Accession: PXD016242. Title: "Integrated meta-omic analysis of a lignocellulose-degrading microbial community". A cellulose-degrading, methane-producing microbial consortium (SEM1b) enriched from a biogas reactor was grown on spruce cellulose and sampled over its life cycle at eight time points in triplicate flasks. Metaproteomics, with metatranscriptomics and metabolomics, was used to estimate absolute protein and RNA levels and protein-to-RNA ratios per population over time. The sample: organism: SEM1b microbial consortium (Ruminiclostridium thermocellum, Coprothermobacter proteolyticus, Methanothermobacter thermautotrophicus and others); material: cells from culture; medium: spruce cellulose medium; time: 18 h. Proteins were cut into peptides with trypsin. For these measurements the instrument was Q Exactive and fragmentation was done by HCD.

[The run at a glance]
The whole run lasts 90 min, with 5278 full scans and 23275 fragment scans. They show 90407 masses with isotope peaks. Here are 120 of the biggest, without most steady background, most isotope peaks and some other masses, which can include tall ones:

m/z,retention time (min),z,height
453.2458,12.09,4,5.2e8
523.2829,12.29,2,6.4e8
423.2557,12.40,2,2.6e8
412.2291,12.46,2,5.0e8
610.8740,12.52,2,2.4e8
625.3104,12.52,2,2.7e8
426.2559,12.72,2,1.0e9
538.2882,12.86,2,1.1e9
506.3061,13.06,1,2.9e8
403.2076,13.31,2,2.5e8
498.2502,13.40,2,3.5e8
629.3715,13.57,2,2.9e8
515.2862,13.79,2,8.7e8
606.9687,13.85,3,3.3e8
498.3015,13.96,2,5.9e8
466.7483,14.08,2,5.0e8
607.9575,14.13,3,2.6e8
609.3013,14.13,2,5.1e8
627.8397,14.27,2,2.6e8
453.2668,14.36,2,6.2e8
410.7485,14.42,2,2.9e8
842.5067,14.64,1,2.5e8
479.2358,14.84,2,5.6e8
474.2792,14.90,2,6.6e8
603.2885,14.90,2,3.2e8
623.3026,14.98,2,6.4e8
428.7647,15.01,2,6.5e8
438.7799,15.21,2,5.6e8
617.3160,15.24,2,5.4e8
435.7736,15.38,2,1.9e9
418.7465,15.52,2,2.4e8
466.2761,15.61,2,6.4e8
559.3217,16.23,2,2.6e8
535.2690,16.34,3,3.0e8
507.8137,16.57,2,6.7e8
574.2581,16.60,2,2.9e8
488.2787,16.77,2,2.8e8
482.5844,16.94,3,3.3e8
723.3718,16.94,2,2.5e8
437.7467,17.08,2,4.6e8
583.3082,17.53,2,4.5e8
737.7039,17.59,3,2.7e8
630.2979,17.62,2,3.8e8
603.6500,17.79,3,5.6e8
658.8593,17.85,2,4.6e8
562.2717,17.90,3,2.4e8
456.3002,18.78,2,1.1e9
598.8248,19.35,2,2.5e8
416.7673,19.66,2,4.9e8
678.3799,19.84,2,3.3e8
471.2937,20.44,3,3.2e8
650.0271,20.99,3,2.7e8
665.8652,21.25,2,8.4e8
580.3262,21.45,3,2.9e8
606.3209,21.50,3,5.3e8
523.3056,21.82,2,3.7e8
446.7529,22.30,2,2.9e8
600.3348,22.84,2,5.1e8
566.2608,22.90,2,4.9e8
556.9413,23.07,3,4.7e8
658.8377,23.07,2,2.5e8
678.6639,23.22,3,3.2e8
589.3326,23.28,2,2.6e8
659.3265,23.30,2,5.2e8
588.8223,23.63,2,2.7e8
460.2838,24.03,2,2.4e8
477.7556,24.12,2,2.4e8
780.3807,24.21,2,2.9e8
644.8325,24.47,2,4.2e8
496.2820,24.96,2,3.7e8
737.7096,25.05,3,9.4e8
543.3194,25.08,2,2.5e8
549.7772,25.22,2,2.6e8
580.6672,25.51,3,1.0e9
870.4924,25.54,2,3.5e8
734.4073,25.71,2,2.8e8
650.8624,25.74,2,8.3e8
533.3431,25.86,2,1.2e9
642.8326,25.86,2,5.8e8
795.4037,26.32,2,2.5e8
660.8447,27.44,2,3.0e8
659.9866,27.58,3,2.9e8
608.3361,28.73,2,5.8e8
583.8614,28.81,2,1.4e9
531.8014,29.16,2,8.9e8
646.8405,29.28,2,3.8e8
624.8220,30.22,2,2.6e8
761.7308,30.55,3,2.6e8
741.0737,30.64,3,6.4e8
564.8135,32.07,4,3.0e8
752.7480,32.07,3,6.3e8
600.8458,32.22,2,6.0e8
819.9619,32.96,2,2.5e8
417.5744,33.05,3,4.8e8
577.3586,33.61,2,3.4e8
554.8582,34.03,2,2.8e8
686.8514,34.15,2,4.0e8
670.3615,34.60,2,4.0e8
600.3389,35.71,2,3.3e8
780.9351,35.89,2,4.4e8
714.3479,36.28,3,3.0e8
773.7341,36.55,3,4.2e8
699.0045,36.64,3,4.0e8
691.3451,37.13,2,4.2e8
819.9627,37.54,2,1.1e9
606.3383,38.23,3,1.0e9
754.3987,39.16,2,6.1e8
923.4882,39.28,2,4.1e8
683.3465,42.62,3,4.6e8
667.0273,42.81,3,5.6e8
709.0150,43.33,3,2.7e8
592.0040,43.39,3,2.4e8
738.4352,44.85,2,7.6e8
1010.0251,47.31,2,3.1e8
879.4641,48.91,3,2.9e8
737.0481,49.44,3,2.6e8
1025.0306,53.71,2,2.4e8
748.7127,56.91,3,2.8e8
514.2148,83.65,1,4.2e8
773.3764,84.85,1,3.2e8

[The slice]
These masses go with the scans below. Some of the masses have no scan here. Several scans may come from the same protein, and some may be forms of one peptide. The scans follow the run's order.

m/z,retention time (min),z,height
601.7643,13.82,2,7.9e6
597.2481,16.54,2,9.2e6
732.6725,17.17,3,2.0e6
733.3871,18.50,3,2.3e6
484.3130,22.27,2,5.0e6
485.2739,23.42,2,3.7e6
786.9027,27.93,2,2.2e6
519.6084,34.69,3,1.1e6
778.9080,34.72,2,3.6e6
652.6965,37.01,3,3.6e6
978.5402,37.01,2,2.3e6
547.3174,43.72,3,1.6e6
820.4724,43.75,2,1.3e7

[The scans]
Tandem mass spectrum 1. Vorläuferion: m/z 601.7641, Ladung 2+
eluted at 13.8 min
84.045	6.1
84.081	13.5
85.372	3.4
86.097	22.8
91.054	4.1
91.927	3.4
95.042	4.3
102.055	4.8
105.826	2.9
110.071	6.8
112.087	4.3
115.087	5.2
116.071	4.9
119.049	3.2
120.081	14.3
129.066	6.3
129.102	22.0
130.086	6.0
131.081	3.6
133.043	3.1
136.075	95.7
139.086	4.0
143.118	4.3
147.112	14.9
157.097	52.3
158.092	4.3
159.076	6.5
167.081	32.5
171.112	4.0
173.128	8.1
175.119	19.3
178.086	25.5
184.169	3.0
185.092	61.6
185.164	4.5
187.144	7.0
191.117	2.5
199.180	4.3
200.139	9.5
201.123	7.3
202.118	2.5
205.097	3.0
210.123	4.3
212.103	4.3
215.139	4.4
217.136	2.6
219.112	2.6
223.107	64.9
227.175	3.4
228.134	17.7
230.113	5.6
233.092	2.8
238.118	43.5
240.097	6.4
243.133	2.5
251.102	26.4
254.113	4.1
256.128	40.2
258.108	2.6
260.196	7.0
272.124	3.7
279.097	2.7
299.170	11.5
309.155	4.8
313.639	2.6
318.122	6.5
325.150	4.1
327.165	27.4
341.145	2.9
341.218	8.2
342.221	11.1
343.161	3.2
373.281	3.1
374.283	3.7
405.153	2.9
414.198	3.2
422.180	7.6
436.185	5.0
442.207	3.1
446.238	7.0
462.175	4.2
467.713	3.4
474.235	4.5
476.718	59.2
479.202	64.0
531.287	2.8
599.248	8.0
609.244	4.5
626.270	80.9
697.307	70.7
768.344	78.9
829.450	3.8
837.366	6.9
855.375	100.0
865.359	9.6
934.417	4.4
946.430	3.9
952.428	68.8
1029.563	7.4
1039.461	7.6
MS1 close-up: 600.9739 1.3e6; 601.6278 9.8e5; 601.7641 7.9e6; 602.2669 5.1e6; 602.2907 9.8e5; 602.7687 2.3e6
Putative IDs: {"YSPSAAFGSC(cam)R": 0.99}
Source protein: Pyrophosphate--fructose 6-phosphate 1-phosphotransferase (pfp, F4LVA1, Tepidanaerobacter acetatoxydans)
Peak annotations: 175.12 y1 | 422.18 y3 | 479.20 y4 | 626.27 y5 | 313.64 y5 2+ | 697.31 y6 | 768.34 y7 | 855.38 y8 | 952.43 y9 | 476.72 y9 2+ | 1039.46 y10 | 251.10 b2 | 158.09 y1-NH3 | 318.12 y2-NH3 | 405.15 y3-NH3 | 462.18 y4-NH3 | 609.24 y5-NH3 | 837.37 y8-H2O | 934.42 y9-H2O | 467.71 y9-H2O 2+ | 233.09 b2-H2O | 223.11 a2 | 131.08 SA-CO internal | 157.10 SP-CO internal | 159.08 SA internal | 167.08 SP-H2O internal | 185.09 SP internal | 191.12 AF-CO internal | 205.10 FG internal | 212.10 SAA-H2O internal | 219.11 AF internal | 230.11 SAA internal | 238.12 PSA-H2O internal | 254.11 SPS-H2O internal | 256.13 PSA internal | 272.12 SPS internal | 327.17 PSAA internal | 343.16 SPSA internal | 474.24 PSAAF internal | 112.09 immonium R-NH3 | 120.08 immonium F | 133.04 immonium C(cam) | 136.08 immonium Y

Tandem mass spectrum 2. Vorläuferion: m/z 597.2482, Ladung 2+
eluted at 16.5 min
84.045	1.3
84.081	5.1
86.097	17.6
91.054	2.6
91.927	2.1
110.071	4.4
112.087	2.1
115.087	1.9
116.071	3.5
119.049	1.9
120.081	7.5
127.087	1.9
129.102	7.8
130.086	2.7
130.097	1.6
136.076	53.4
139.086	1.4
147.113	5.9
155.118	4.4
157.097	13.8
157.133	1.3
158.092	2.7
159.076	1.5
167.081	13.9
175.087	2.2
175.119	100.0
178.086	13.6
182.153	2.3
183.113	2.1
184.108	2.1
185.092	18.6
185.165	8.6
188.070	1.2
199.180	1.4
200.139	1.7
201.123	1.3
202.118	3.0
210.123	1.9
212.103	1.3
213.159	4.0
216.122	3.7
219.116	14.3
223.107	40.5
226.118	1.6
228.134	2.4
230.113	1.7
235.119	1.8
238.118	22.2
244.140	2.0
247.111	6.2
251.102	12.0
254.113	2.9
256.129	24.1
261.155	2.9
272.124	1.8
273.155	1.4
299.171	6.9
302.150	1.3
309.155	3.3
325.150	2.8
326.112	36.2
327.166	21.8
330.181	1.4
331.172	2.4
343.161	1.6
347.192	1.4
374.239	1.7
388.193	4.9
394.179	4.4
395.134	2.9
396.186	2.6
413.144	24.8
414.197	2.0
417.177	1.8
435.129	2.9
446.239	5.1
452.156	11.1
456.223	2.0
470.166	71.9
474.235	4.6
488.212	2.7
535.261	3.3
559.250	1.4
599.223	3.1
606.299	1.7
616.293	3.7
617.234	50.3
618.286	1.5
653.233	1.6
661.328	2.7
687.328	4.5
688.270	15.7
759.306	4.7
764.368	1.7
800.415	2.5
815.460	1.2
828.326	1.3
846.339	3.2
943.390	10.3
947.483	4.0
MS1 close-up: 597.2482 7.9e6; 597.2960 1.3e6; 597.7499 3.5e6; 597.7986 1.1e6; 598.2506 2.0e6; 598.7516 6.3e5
Against scan 1, this peptide measures about 9.03 Da lighter. Shared peaks include scan 1's b2 and y1. Shifted by that mass: scan 1's y3 to 413.14, y4 to 470.17, y5 to 617.23, y6 to 688.27, y7 to 759.31.
Putative IDs: {"YSPSAAFGSC(triox)R": 0.90}
Source protein: Pyrophosphate--fructose 6-phosphate 1-phosphotransferase (pfp, F4LVA1, Tepidanaerobacter acetatoxydans)
Peak annotations: 175.12 y1 | 326.11 y2 | 413.14 y3 | 470.17 y4 | 617.23 y5 | 688.27 y6 | 759.31 y7 | 846.34 y8 | 943.39 y9 | 251.10 b2 | 158.09 y1-NH3 | 395.13 y3-H2O | 452.16 y4-H2O | 599.22 y5-H2O | 828.33 y8-H2O | 417.18 b4-H2O | 488.21 b5-H2O | 559.25 b6-H2O | 223.11 a2 | 157.10 SP-CO internal | 159.08 SA internal | 167.08 SP-H2O internal | 185.09 SP internal | 212.10 SAA-H2O internal | 230.11 SAA internal | 238.12 PSA-H2O internal | 254.11 SPS-H2O internal | 256.13 PSA internal | 272.12 SPS internal | 327.17 PSAA internal | 343.16 SPSA internal | 474.24 PSAAF internal | 112.09 immonium R-NH3 | 120.08 immonium F | 136.08 immonium Y

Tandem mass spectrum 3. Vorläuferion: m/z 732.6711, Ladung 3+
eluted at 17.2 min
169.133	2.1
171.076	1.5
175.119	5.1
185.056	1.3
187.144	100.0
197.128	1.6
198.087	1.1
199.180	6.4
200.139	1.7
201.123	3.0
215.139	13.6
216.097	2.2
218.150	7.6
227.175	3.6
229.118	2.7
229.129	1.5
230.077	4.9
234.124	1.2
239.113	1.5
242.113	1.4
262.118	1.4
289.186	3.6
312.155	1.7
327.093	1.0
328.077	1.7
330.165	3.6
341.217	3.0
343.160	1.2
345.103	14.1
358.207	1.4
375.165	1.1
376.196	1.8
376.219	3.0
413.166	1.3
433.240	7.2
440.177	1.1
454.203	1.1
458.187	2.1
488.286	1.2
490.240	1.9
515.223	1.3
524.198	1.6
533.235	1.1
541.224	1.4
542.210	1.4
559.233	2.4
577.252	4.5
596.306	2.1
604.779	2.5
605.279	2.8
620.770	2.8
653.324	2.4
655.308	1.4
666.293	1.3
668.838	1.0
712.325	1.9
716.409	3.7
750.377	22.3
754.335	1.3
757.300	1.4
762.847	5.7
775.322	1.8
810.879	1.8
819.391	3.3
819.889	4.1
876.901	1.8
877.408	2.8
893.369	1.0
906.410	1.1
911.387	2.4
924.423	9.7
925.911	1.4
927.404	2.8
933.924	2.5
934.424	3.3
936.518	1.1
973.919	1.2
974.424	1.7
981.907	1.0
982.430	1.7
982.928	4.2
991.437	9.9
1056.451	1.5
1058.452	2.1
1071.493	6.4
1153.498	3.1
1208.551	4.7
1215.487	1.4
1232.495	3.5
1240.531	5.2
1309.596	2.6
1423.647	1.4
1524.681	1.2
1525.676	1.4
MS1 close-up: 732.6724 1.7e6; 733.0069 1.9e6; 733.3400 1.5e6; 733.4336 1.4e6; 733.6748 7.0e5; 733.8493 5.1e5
Putative IDs: {"TIDNDLVNTH(ox)FC(cam)PGYGSAAK": 0.65}
Source protein: Pyrophosphate--fructose 6-phosphate 1-phosphotransferase (pfp, F4LVA1, Tepidanaerobacter acetatoxydans), if the peptide is right
Peak annotations: 218.15 y2 | 289.19 y3 | 376.22 y4 | 433.24 y5 | 596.31 y6 | 653.32 y7 | 750.38 y8 | 1524.68 y14 | 762.85 y14 2+ | 819.39 y15 2+ | 876.90 y16 2+ | 933.92 y17 2+ | 991.44 y18 2+ | 215.14 b2 | 330.17 b3 | 559.23 b5 | 200.14 y2-H2O | 201.12 y2-NH3 | 358.21 y4-H2O | 754.34 y14-NH3 2+ | 810.88 y15-NH3 2+ | 982.43 y18-H2O 2+ | 982.93 y18-NH3 2+ | 197.13 b2-H2O | 312.16 b3-H2O | 541.22 b5-H2O | 542.21 b5-NH3 | 1525.68 b13-H2O | 187.14 a2 | 198.09 NT-H2O internal | 216.10 NT internal | 229.12 ID internal | 230.08 DN internal | 343.16 IDN internal | 345.10 DND internal | 375.17 PGYG internal | 458.19 IDND internal | 533.24 PGYGSA internal | 819.89 y15 2+ isotope | 877.41 y16 2+ isotope | 934.42 y17 2+ isotope

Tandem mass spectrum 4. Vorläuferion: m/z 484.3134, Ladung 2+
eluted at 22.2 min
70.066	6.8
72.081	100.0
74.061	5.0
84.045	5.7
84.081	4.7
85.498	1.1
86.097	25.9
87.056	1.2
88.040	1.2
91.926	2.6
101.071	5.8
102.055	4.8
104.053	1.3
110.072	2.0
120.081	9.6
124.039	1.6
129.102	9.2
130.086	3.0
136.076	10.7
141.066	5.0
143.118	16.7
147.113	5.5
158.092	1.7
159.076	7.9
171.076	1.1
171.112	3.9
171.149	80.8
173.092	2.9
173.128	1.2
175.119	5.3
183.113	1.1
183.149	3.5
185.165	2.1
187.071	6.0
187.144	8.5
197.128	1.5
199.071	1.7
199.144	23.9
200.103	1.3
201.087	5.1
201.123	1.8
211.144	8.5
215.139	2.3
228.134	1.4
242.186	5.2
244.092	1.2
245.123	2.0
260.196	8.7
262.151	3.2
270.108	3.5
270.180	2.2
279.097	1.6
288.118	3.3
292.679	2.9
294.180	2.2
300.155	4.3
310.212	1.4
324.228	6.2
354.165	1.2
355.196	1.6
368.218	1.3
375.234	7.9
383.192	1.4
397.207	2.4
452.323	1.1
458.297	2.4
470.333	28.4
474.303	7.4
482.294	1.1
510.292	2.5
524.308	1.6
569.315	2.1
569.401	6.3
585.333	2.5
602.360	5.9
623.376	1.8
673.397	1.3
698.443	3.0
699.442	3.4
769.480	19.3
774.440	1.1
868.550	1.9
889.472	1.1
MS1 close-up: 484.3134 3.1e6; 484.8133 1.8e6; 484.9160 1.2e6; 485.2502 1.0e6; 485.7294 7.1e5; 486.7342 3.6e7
Putative IDs: {"VVAEVPLLK": 0.99}
Source protein: Putative arsenical pump-driving ATPase (MTH_1511, O27555, Methanothermobacter thermautotrophicus)
Peak annotations: 147.11 y1 | 260.20 y2 | 470.33 y4 | 569.40 y5 | 698.44 y6 | 769.48 y7 | 868.55 y8 | 199.14 b2 | 270.18 b3 | 129.10 y1-H2O | 130.09 y1-NH3 | 452.32 y4-H2O | 171.15 a2 | 242.19 a3 | 143.12 VA-CO internal | 171.11 VA internal | 173.09 AE-CO internal | 183.15 PL-CO internal | 197.13 VP internal | 201.09 AE internal | 211.14 PL internal | 300.16 VAE internal | 310.21 VPL internal | 324.23 PLL internal | 397.21 AEVP internal | 70.07 immonium P | 72.08 immonium V | 84.05 immonium E-H2O | 84.08 immonium K-NH3 | 86.10 immonium L/I | 102.06 immonium E

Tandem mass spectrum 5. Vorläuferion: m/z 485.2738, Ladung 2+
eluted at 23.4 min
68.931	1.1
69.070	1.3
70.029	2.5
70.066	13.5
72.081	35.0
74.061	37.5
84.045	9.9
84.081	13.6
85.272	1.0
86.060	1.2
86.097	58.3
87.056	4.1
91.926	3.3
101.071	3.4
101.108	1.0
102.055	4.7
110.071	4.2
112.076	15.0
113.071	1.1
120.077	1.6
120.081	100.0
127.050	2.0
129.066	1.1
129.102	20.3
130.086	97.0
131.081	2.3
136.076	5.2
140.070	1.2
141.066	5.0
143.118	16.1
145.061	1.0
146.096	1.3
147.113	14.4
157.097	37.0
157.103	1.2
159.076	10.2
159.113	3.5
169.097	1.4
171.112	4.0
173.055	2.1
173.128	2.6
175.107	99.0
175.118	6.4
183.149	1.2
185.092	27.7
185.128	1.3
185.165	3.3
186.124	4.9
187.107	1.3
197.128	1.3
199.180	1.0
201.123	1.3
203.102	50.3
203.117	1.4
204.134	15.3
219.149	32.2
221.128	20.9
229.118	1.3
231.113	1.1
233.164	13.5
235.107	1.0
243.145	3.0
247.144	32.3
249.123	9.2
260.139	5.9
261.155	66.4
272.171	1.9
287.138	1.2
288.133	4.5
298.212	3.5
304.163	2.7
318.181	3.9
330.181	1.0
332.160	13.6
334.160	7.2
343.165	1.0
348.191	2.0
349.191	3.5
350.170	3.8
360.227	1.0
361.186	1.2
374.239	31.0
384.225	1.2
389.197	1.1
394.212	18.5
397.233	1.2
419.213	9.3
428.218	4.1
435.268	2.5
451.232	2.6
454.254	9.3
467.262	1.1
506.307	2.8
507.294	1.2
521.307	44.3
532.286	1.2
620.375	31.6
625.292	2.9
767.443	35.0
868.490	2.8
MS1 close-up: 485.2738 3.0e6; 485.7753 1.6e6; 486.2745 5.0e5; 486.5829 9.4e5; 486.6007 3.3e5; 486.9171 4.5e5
Putative IDs: {"TTFVFIGGK": 0.99}
Source protein: Putative arsenical pump-driving ATPase (MTH_1511, O27555, Methanothermobacter thermautotrophicus)
Peak annotations: 147.11 y1 | 204.13 y2 | 261.16 y3 | 374.24 y4 | 521.31 y5 | 620.38 y6 | 767.44 y7 | 384.23 y7 2+ | 868.49 y8 | 203.10 b2 | 350.17 b3 | 129.10 y1-H2O | 130.09 y1-NH3 | 186.12 y2-H2O | 187.11 y2-NH3 | 243.15 y3-H2O | 185.09 b2-H2O | 332.16 b3-H2O | 74.06 a1 | 175.11 a2 | 143.12 IG-CO internal | 171.11 IG internal | 219.15 FV-CO internal | 221.13 TF-CO internal | 231.11 TF-H2O internal | 247.14 FV internal | 249.12 TF internal | 318.18 FIG internal | 330.18 TFV-H2O internal | 348.19 TFV internal | 360.23 VFI internal | 394.21 FVF internal | 507.29 FVFI internal | 72.08 immonium V | 84.08 immonium K-NH3 | 86.10 immonium L/I | 101.11 immonium K | 120.08 immonium F

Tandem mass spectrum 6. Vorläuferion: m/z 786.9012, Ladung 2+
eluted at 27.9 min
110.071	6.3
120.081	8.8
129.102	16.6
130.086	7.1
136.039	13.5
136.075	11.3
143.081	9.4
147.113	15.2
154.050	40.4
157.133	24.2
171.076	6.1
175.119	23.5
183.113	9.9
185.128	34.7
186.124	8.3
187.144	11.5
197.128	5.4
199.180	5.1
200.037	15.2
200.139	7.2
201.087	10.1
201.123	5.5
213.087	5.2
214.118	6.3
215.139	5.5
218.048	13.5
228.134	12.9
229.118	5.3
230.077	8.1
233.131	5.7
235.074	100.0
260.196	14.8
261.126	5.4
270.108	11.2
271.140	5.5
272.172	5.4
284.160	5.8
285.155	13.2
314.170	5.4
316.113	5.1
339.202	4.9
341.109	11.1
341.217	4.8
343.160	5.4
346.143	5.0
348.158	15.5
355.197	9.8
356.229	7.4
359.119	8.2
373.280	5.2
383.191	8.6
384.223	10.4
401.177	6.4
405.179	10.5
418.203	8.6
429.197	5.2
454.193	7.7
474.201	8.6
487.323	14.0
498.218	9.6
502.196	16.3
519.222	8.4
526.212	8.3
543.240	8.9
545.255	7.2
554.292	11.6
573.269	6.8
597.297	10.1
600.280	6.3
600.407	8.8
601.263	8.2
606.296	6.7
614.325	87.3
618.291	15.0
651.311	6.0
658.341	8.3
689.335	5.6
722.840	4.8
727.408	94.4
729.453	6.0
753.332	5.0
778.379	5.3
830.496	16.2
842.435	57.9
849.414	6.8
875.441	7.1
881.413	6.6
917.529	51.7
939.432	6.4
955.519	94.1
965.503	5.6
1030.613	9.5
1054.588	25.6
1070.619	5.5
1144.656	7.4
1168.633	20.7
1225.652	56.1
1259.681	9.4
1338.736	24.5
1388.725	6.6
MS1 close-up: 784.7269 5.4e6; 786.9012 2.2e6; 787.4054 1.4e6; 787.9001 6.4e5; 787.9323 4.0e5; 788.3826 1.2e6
Putative IDs: {"SM(ox)IGNVLDLPVNER": 0.90}
Source protein: Dihydropteroate synthase (Cthe_2581, A3DIK2, Acetivibrio thermocellus)
Peak annotations: 175.12 y1 | 418.20 y3 | 614.33 y5 | 727.41 y6 | 842.44 y7 | 955.52 y8 | 1054.59 y9 | 1168.63 y10 | 1225.65 y11 | 1338.74 y12 | 235.07 b2 | 348.16 b3 | 405.18 b4 | 519.22 b5 | 618.29 b6 | 401.18 y3-NH3 | 597.30 y5-NH3 | 171.08 b2-CH4SO | 284.16 b3-CH4SO | 502.20 b5-NH3 | 554.29 b6-CH4SO | 600.28 b6-H2O | 601.26 b6-NH3 | 186.12 NV-CO internal | 197.13 PV internal | 201.12 LD-CO internal | 214.12 NV internal | 229.12 LD internal | 233.13 M(ox)I-CO internal | 261.13 M(ox)I internal | 271.14 GNV internal | 285.16 IGN internal | 343.16 VNE internal | 384.22 IGNV internal

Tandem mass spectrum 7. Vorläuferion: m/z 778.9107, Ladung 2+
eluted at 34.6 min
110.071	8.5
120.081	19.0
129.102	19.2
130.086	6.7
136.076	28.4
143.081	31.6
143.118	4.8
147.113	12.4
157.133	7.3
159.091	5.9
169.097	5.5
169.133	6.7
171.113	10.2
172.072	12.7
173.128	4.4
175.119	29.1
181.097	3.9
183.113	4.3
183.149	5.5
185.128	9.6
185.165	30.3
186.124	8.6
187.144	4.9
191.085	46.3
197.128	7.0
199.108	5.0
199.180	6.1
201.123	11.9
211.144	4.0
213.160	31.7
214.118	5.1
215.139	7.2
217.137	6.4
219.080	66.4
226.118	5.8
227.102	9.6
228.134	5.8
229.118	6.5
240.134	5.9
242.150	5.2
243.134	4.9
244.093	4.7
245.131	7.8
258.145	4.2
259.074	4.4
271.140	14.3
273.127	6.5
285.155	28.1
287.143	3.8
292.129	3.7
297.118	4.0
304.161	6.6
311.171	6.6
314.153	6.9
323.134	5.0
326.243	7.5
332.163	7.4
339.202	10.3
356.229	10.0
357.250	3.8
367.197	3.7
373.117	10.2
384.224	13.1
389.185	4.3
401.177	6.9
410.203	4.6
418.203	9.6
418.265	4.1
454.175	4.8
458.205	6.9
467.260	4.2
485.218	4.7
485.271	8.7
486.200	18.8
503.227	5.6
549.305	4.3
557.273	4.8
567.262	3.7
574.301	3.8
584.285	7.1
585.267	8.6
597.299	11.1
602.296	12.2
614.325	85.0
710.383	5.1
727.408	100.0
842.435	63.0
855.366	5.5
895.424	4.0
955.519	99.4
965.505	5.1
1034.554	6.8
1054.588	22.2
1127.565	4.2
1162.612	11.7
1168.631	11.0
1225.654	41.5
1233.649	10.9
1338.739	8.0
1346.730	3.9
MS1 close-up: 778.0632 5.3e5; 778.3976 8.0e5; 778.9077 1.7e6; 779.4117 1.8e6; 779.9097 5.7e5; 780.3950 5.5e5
Relative to scan 6, the neutral mass is about 15.98 Da lighter. The peaks in common include scan 6's y5, y6, y7, y8, y9, y10, y11 and y12. Shifted by that mass: that scan's b6 to 602.30.
Putative IDs: {"SMIGNVLDLPVNER": 0.99}
Source protein: Dihydropteroate synthase (Cthe_2581, A3DIK2, Acetivibrio thermocellus)
Peak annotations: 175.12 y1 | 304.16 y2 | 418.20 y3 | 614.33 y5 | 727.41 y6 | 842.44 y7 | 955.52 y8 | 1054.59 y9 | 1168.63 y10 | 1225.65 y11 | 1338.74 y12 | 219.08 b2 | 332.16 b3 | 389.19 b4 | 503.23 b5 | 602.30 b6 | 401.18 y3-NH3 | 597.30 y5-NH3 | 710.38 y6-NH3 | 314.15 b3-H2O | 485.22 b5-H2O | 486.20 b5-NH3 | 584.29 b6-H2O | 585.27 b6-NH3 | 191.09 a2 | 574.30 a6 | 143.12 IG-CO internal | 169.13 PV-CO internal | 171.11 IG internal | 172.07 GN internal | 183.15 LP-CO internal | 185.17 VL-CO internal | 186.12 NV-CO internal | 197.13 PV internal | 201.12 LD-CO internal | 211.14 LP internal | 213.16 VL internal | 214.12 NV internal | 217.14 MI-CO internal | 229.12 LD internal | 244.09 NE internal | 245.13 MI internal | 271.14 GNV internal | 285.16 IGN internal | 311.17 PVN internal | 384.22 IGNV internal

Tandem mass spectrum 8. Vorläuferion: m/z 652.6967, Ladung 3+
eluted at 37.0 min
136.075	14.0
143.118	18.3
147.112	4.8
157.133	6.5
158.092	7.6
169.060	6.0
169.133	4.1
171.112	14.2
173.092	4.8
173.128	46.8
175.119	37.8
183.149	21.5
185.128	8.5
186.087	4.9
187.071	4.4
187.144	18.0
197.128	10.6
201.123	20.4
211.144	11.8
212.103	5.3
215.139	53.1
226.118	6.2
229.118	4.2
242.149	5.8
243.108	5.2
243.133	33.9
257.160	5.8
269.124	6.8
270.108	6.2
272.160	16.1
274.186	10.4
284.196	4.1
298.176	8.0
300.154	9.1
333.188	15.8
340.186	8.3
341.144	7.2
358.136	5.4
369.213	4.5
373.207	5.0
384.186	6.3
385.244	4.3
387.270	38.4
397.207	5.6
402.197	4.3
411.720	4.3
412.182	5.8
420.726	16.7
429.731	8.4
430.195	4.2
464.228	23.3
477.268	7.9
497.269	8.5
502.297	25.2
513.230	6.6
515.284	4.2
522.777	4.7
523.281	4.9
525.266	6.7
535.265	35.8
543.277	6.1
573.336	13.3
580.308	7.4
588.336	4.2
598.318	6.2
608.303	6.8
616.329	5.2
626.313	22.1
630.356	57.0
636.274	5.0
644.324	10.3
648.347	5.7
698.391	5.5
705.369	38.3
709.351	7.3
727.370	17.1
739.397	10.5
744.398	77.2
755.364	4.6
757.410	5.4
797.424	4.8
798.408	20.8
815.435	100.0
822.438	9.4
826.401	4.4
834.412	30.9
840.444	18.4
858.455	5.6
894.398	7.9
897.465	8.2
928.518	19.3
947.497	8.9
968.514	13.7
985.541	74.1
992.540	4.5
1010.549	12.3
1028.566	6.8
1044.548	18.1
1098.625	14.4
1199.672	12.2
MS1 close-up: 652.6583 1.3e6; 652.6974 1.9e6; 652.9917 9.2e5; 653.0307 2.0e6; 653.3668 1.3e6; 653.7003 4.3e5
Putative IDs: {"LEGTAATITLGIANGADIVR": 0.99}
Source protein: Dihydropteroate synthase (Cthe_2581, A3DIK2, Acetivibrio thermocellus)
Peak annotations: 175.12 y1 | 274.19 y2 | 387.27 y3 | 502.30 y4 | 573.34 y5 | 630.36 y6 | 744.40 y7 | 815.44 y8 | 928.52 y9 | 985.54 y10 | 1098.63 y11 | 1199.67 y12 | 243.13 b2 | 300.15 b3 | 543.28 b6 | 644.32 b7 | 757.41 b8 | 858.46 b9 | 1028.57 b11 | 158.09 y1-NH3 | 257.16 y2-NH3 | 727.37 y7-NH3 | 797.42 y8-H2O | 798.41 y8-NH3 | 968.51 y10-NH3 | 525.27 b6-H2O | 626.31 b7-H2O | 739.40 b8-H2O | 840.44 b9-H2O | 1010.55 b11-H2O | 215.14 a2 | 272.16 a3 | 515.28 a6 | 616.33 a7 | 143.12 LG-CO internal | 157.13 IA-CO internal | 169.06 EG-H2O internal | 171.11 LG internal | 173.09 TA internal | 185.13 IA internal | 186.09 AN internal | 187.07 EG internal | 201.12 DI-CO internal | 229.12 DI internal | 242.15 GIA internal | 243.11 ANG internal | 284.20 LGI internal | 358.14 NGAD internal | 385.24 ITLG internal

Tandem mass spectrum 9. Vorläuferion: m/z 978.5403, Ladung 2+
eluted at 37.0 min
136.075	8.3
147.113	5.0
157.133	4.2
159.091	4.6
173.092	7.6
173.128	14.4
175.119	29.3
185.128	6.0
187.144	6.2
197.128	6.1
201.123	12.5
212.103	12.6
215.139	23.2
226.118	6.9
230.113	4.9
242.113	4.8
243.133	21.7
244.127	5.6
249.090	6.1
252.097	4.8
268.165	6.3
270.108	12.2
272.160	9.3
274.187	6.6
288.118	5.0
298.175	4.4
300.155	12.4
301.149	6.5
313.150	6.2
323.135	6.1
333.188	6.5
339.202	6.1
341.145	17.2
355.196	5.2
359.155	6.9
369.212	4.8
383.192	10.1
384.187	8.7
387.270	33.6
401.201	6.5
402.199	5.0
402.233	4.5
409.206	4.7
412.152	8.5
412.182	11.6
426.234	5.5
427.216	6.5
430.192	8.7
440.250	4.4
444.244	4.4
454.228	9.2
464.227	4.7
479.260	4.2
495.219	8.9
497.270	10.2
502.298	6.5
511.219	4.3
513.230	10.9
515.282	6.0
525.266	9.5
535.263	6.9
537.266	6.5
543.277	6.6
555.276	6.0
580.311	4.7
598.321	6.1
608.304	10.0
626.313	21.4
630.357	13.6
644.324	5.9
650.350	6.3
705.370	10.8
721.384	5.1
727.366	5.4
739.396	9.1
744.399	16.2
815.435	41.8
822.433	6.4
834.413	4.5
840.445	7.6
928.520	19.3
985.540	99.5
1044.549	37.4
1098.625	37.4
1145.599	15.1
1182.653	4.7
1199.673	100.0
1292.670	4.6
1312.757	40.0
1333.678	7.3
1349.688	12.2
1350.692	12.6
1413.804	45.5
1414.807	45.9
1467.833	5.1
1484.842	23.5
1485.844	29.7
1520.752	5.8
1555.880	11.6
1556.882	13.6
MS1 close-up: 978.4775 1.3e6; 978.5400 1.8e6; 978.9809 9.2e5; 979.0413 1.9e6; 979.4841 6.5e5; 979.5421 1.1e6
The same neutral mass as scan 8, in a different charge state and at about the same time. The peaks in common include scan 8's y4, y6, y7, y8, y9, y10, y11 and y12.
Putative IDs: {"LEGTAATITLGIANGADIVR": 0.99}
Source protein: Dihydropteroate synthase (Cthe_2581, A3DIK2, Acetivibrio thermocellus)
Peak annotations: 175.12 y1 | 274.19 y2 | 387.27 y3 | 502.30 y4 | 630.36 y6 | 744.40 y7 | 815.44 y8 | 928.52 y9 | 985.54 y10 | 1098.63 y11 | 1199.67 y12 | 1312.76 y13 | 1413.80 y14 | 1484.84 y15 | 1555.88 y16 | 243.13 b2 | 300.16 b3 | 401.20 b4 | 543.28 b6 | 644.32 b7 | 727.37 y7-NH3 | 1182.65 y12-NH3 | 383.19 b4-H2O | 454.23 b5-H2O | 525.27 b6-H2O | 626.31 b7-H2O | 739.40 b8-H2O | 840.45 b9-H2O | 215.14 a2 | 272.16 a3 | 515.28 a6 | 157.13 IA-CO internal | 173.09 TA internal | 185.13 IA internal | 212.10 GTA-H2O internal | 226.12 TAA-H2O internal | 230.11 GTA internal | 244.13 TAA internal | 270.11 EGT-H2O internal | 288.12 EGT internal | 301.15 GTAA internal | 359.16 EGTA internal | 1414.81 y14 isotope | 1485.84 y15 isotope | 1556.88 y16 isotope

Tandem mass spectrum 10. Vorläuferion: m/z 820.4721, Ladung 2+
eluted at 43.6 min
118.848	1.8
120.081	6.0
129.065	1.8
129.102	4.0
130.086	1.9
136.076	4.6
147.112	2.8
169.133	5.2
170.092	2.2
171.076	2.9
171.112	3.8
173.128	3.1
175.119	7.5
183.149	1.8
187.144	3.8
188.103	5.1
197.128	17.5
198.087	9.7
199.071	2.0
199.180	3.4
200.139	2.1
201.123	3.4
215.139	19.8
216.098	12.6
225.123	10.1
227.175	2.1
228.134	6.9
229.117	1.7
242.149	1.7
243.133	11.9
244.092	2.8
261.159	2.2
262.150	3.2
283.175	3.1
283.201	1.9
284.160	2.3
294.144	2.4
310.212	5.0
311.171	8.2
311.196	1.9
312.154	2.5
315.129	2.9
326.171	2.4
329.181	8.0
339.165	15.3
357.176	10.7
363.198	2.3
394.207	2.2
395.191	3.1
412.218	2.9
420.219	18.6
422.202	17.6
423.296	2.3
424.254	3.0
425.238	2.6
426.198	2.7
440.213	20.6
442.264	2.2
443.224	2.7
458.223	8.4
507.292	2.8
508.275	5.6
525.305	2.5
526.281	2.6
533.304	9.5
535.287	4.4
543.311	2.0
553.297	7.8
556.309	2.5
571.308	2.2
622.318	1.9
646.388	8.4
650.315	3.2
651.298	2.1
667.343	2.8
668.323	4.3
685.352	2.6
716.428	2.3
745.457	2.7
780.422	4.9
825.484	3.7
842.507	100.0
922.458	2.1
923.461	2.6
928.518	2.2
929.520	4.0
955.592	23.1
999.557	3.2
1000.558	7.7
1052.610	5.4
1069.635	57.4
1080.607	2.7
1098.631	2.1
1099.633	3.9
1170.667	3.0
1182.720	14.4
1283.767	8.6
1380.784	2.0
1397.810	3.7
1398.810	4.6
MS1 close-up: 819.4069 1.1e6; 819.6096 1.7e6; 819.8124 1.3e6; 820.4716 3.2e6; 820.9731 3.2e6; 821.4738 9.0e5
Putative IDs: {"ELNTLNLPVLLGTSR": 0.99}
Source protein: Dihydropteroate synthase (Cthe_2581, A3DIK2, Acetivibrio thermocellus)
Peak annotations: 175.12 y1 | 262.15 y2 | 363.20 y3 | 420.22 y4 | 533.30 y5 | 646.39 y6 | 745.46 y7 | 842.51 y8 | 955.59 y9 | 1069.64 y10 | 1182.72 y11 | 1283.77 y12 | 1397.81 y13 | 243.13 b2 | 357.18 b3 | 458.22 b4 | 571.31 b5 | 685.35 b6 | 825.48 y8-NH3 | 1052.61 y10-NH3 | 1380.78 y13-NH3 | 225.12 b2-H2O | 339.17 b3-H2O | 440.21 b4-H2O | 553.30 b5-H2O | 667.34 b6-H2O | 668.32 b6-NH3 | 780.42 b7-H2O | 215.14 a2 | 329.18 a3 | 543.31 a5 | 169.13 PV-CO internal | 171.11 LG internal | 188.10 NT-CO internal | 197.13 PV internal | 198.09 NT-H2O internal | 199.18 LL-CO internal | 200.14 LN-CO internal | 216.10 NT internal | 227.18 LL internal | 228.13 LN internal | 310.21 LPV internal | 423.30 LPVL internal | 424.25 NLPV internal | 442.26 LNTL internal | 443.22 NTLN internal | 1398.81 y13 isotope

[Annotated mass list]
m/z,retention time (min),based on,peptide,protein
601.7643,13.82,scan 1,YSPSAAFGSC(cam)R,pfp
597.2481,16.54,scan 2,YSPSAAFGSC(triox)R,pfp
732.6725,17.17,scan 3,TIDNDLVNTH(ox)FC(cam)PGYGSAAK (uncertain),"pfp, if the peptide is right"
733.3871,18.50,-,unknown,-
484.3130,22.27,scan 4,VVAEVPLLK,MTH_1511
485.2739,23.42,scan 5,TTFVFIGGK,MTH_1511
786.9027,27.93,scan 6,SM(ox)IGNVLDLPVNER,Dihydropteroate synthase (A3DIK2)
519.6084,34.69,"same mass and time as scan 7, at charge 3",SMIGNVLDLPVNER,Dihydropteroate synthase (A3DIK2)
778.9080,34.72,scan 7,SMIGNVLDLPVNER,Dihydropteroate synthase (A3DIK2)
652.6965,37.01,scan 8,LEGTAATITLGIANGADIVR,Dihydropteroate synthase (A3DIK2)
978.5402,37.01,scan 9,LEGTAATITLGIANGADIVR,Dihydropteroate synthase (A3DIK2)
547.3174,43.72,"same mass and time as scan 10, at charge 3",ELNTLNLPVLLGTSR,Dihydropteroate synthase (A3DIK2)
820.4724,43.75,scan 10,ELNTLNLPVLLGTSR,Dihydropteroate synthase (A3DIK2)

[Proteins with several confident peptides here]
- Scans 4 and 5: 2 peptides of Putative arsenical pump-driving ATPase (MTH_1511, O27555, Methanothermobacter thermautotrophicus). These scans cover residues 14-22 and 293-301 of its 324 residues.
- Scans 6, 7, 8, 9 and 10: 3 peptides of Dihydropteroate synthase (Cthe_2581, A3DIK2, Acetivibrio thermocellus). These scans cover residues 324-338 and 340-373 of its 393 residues.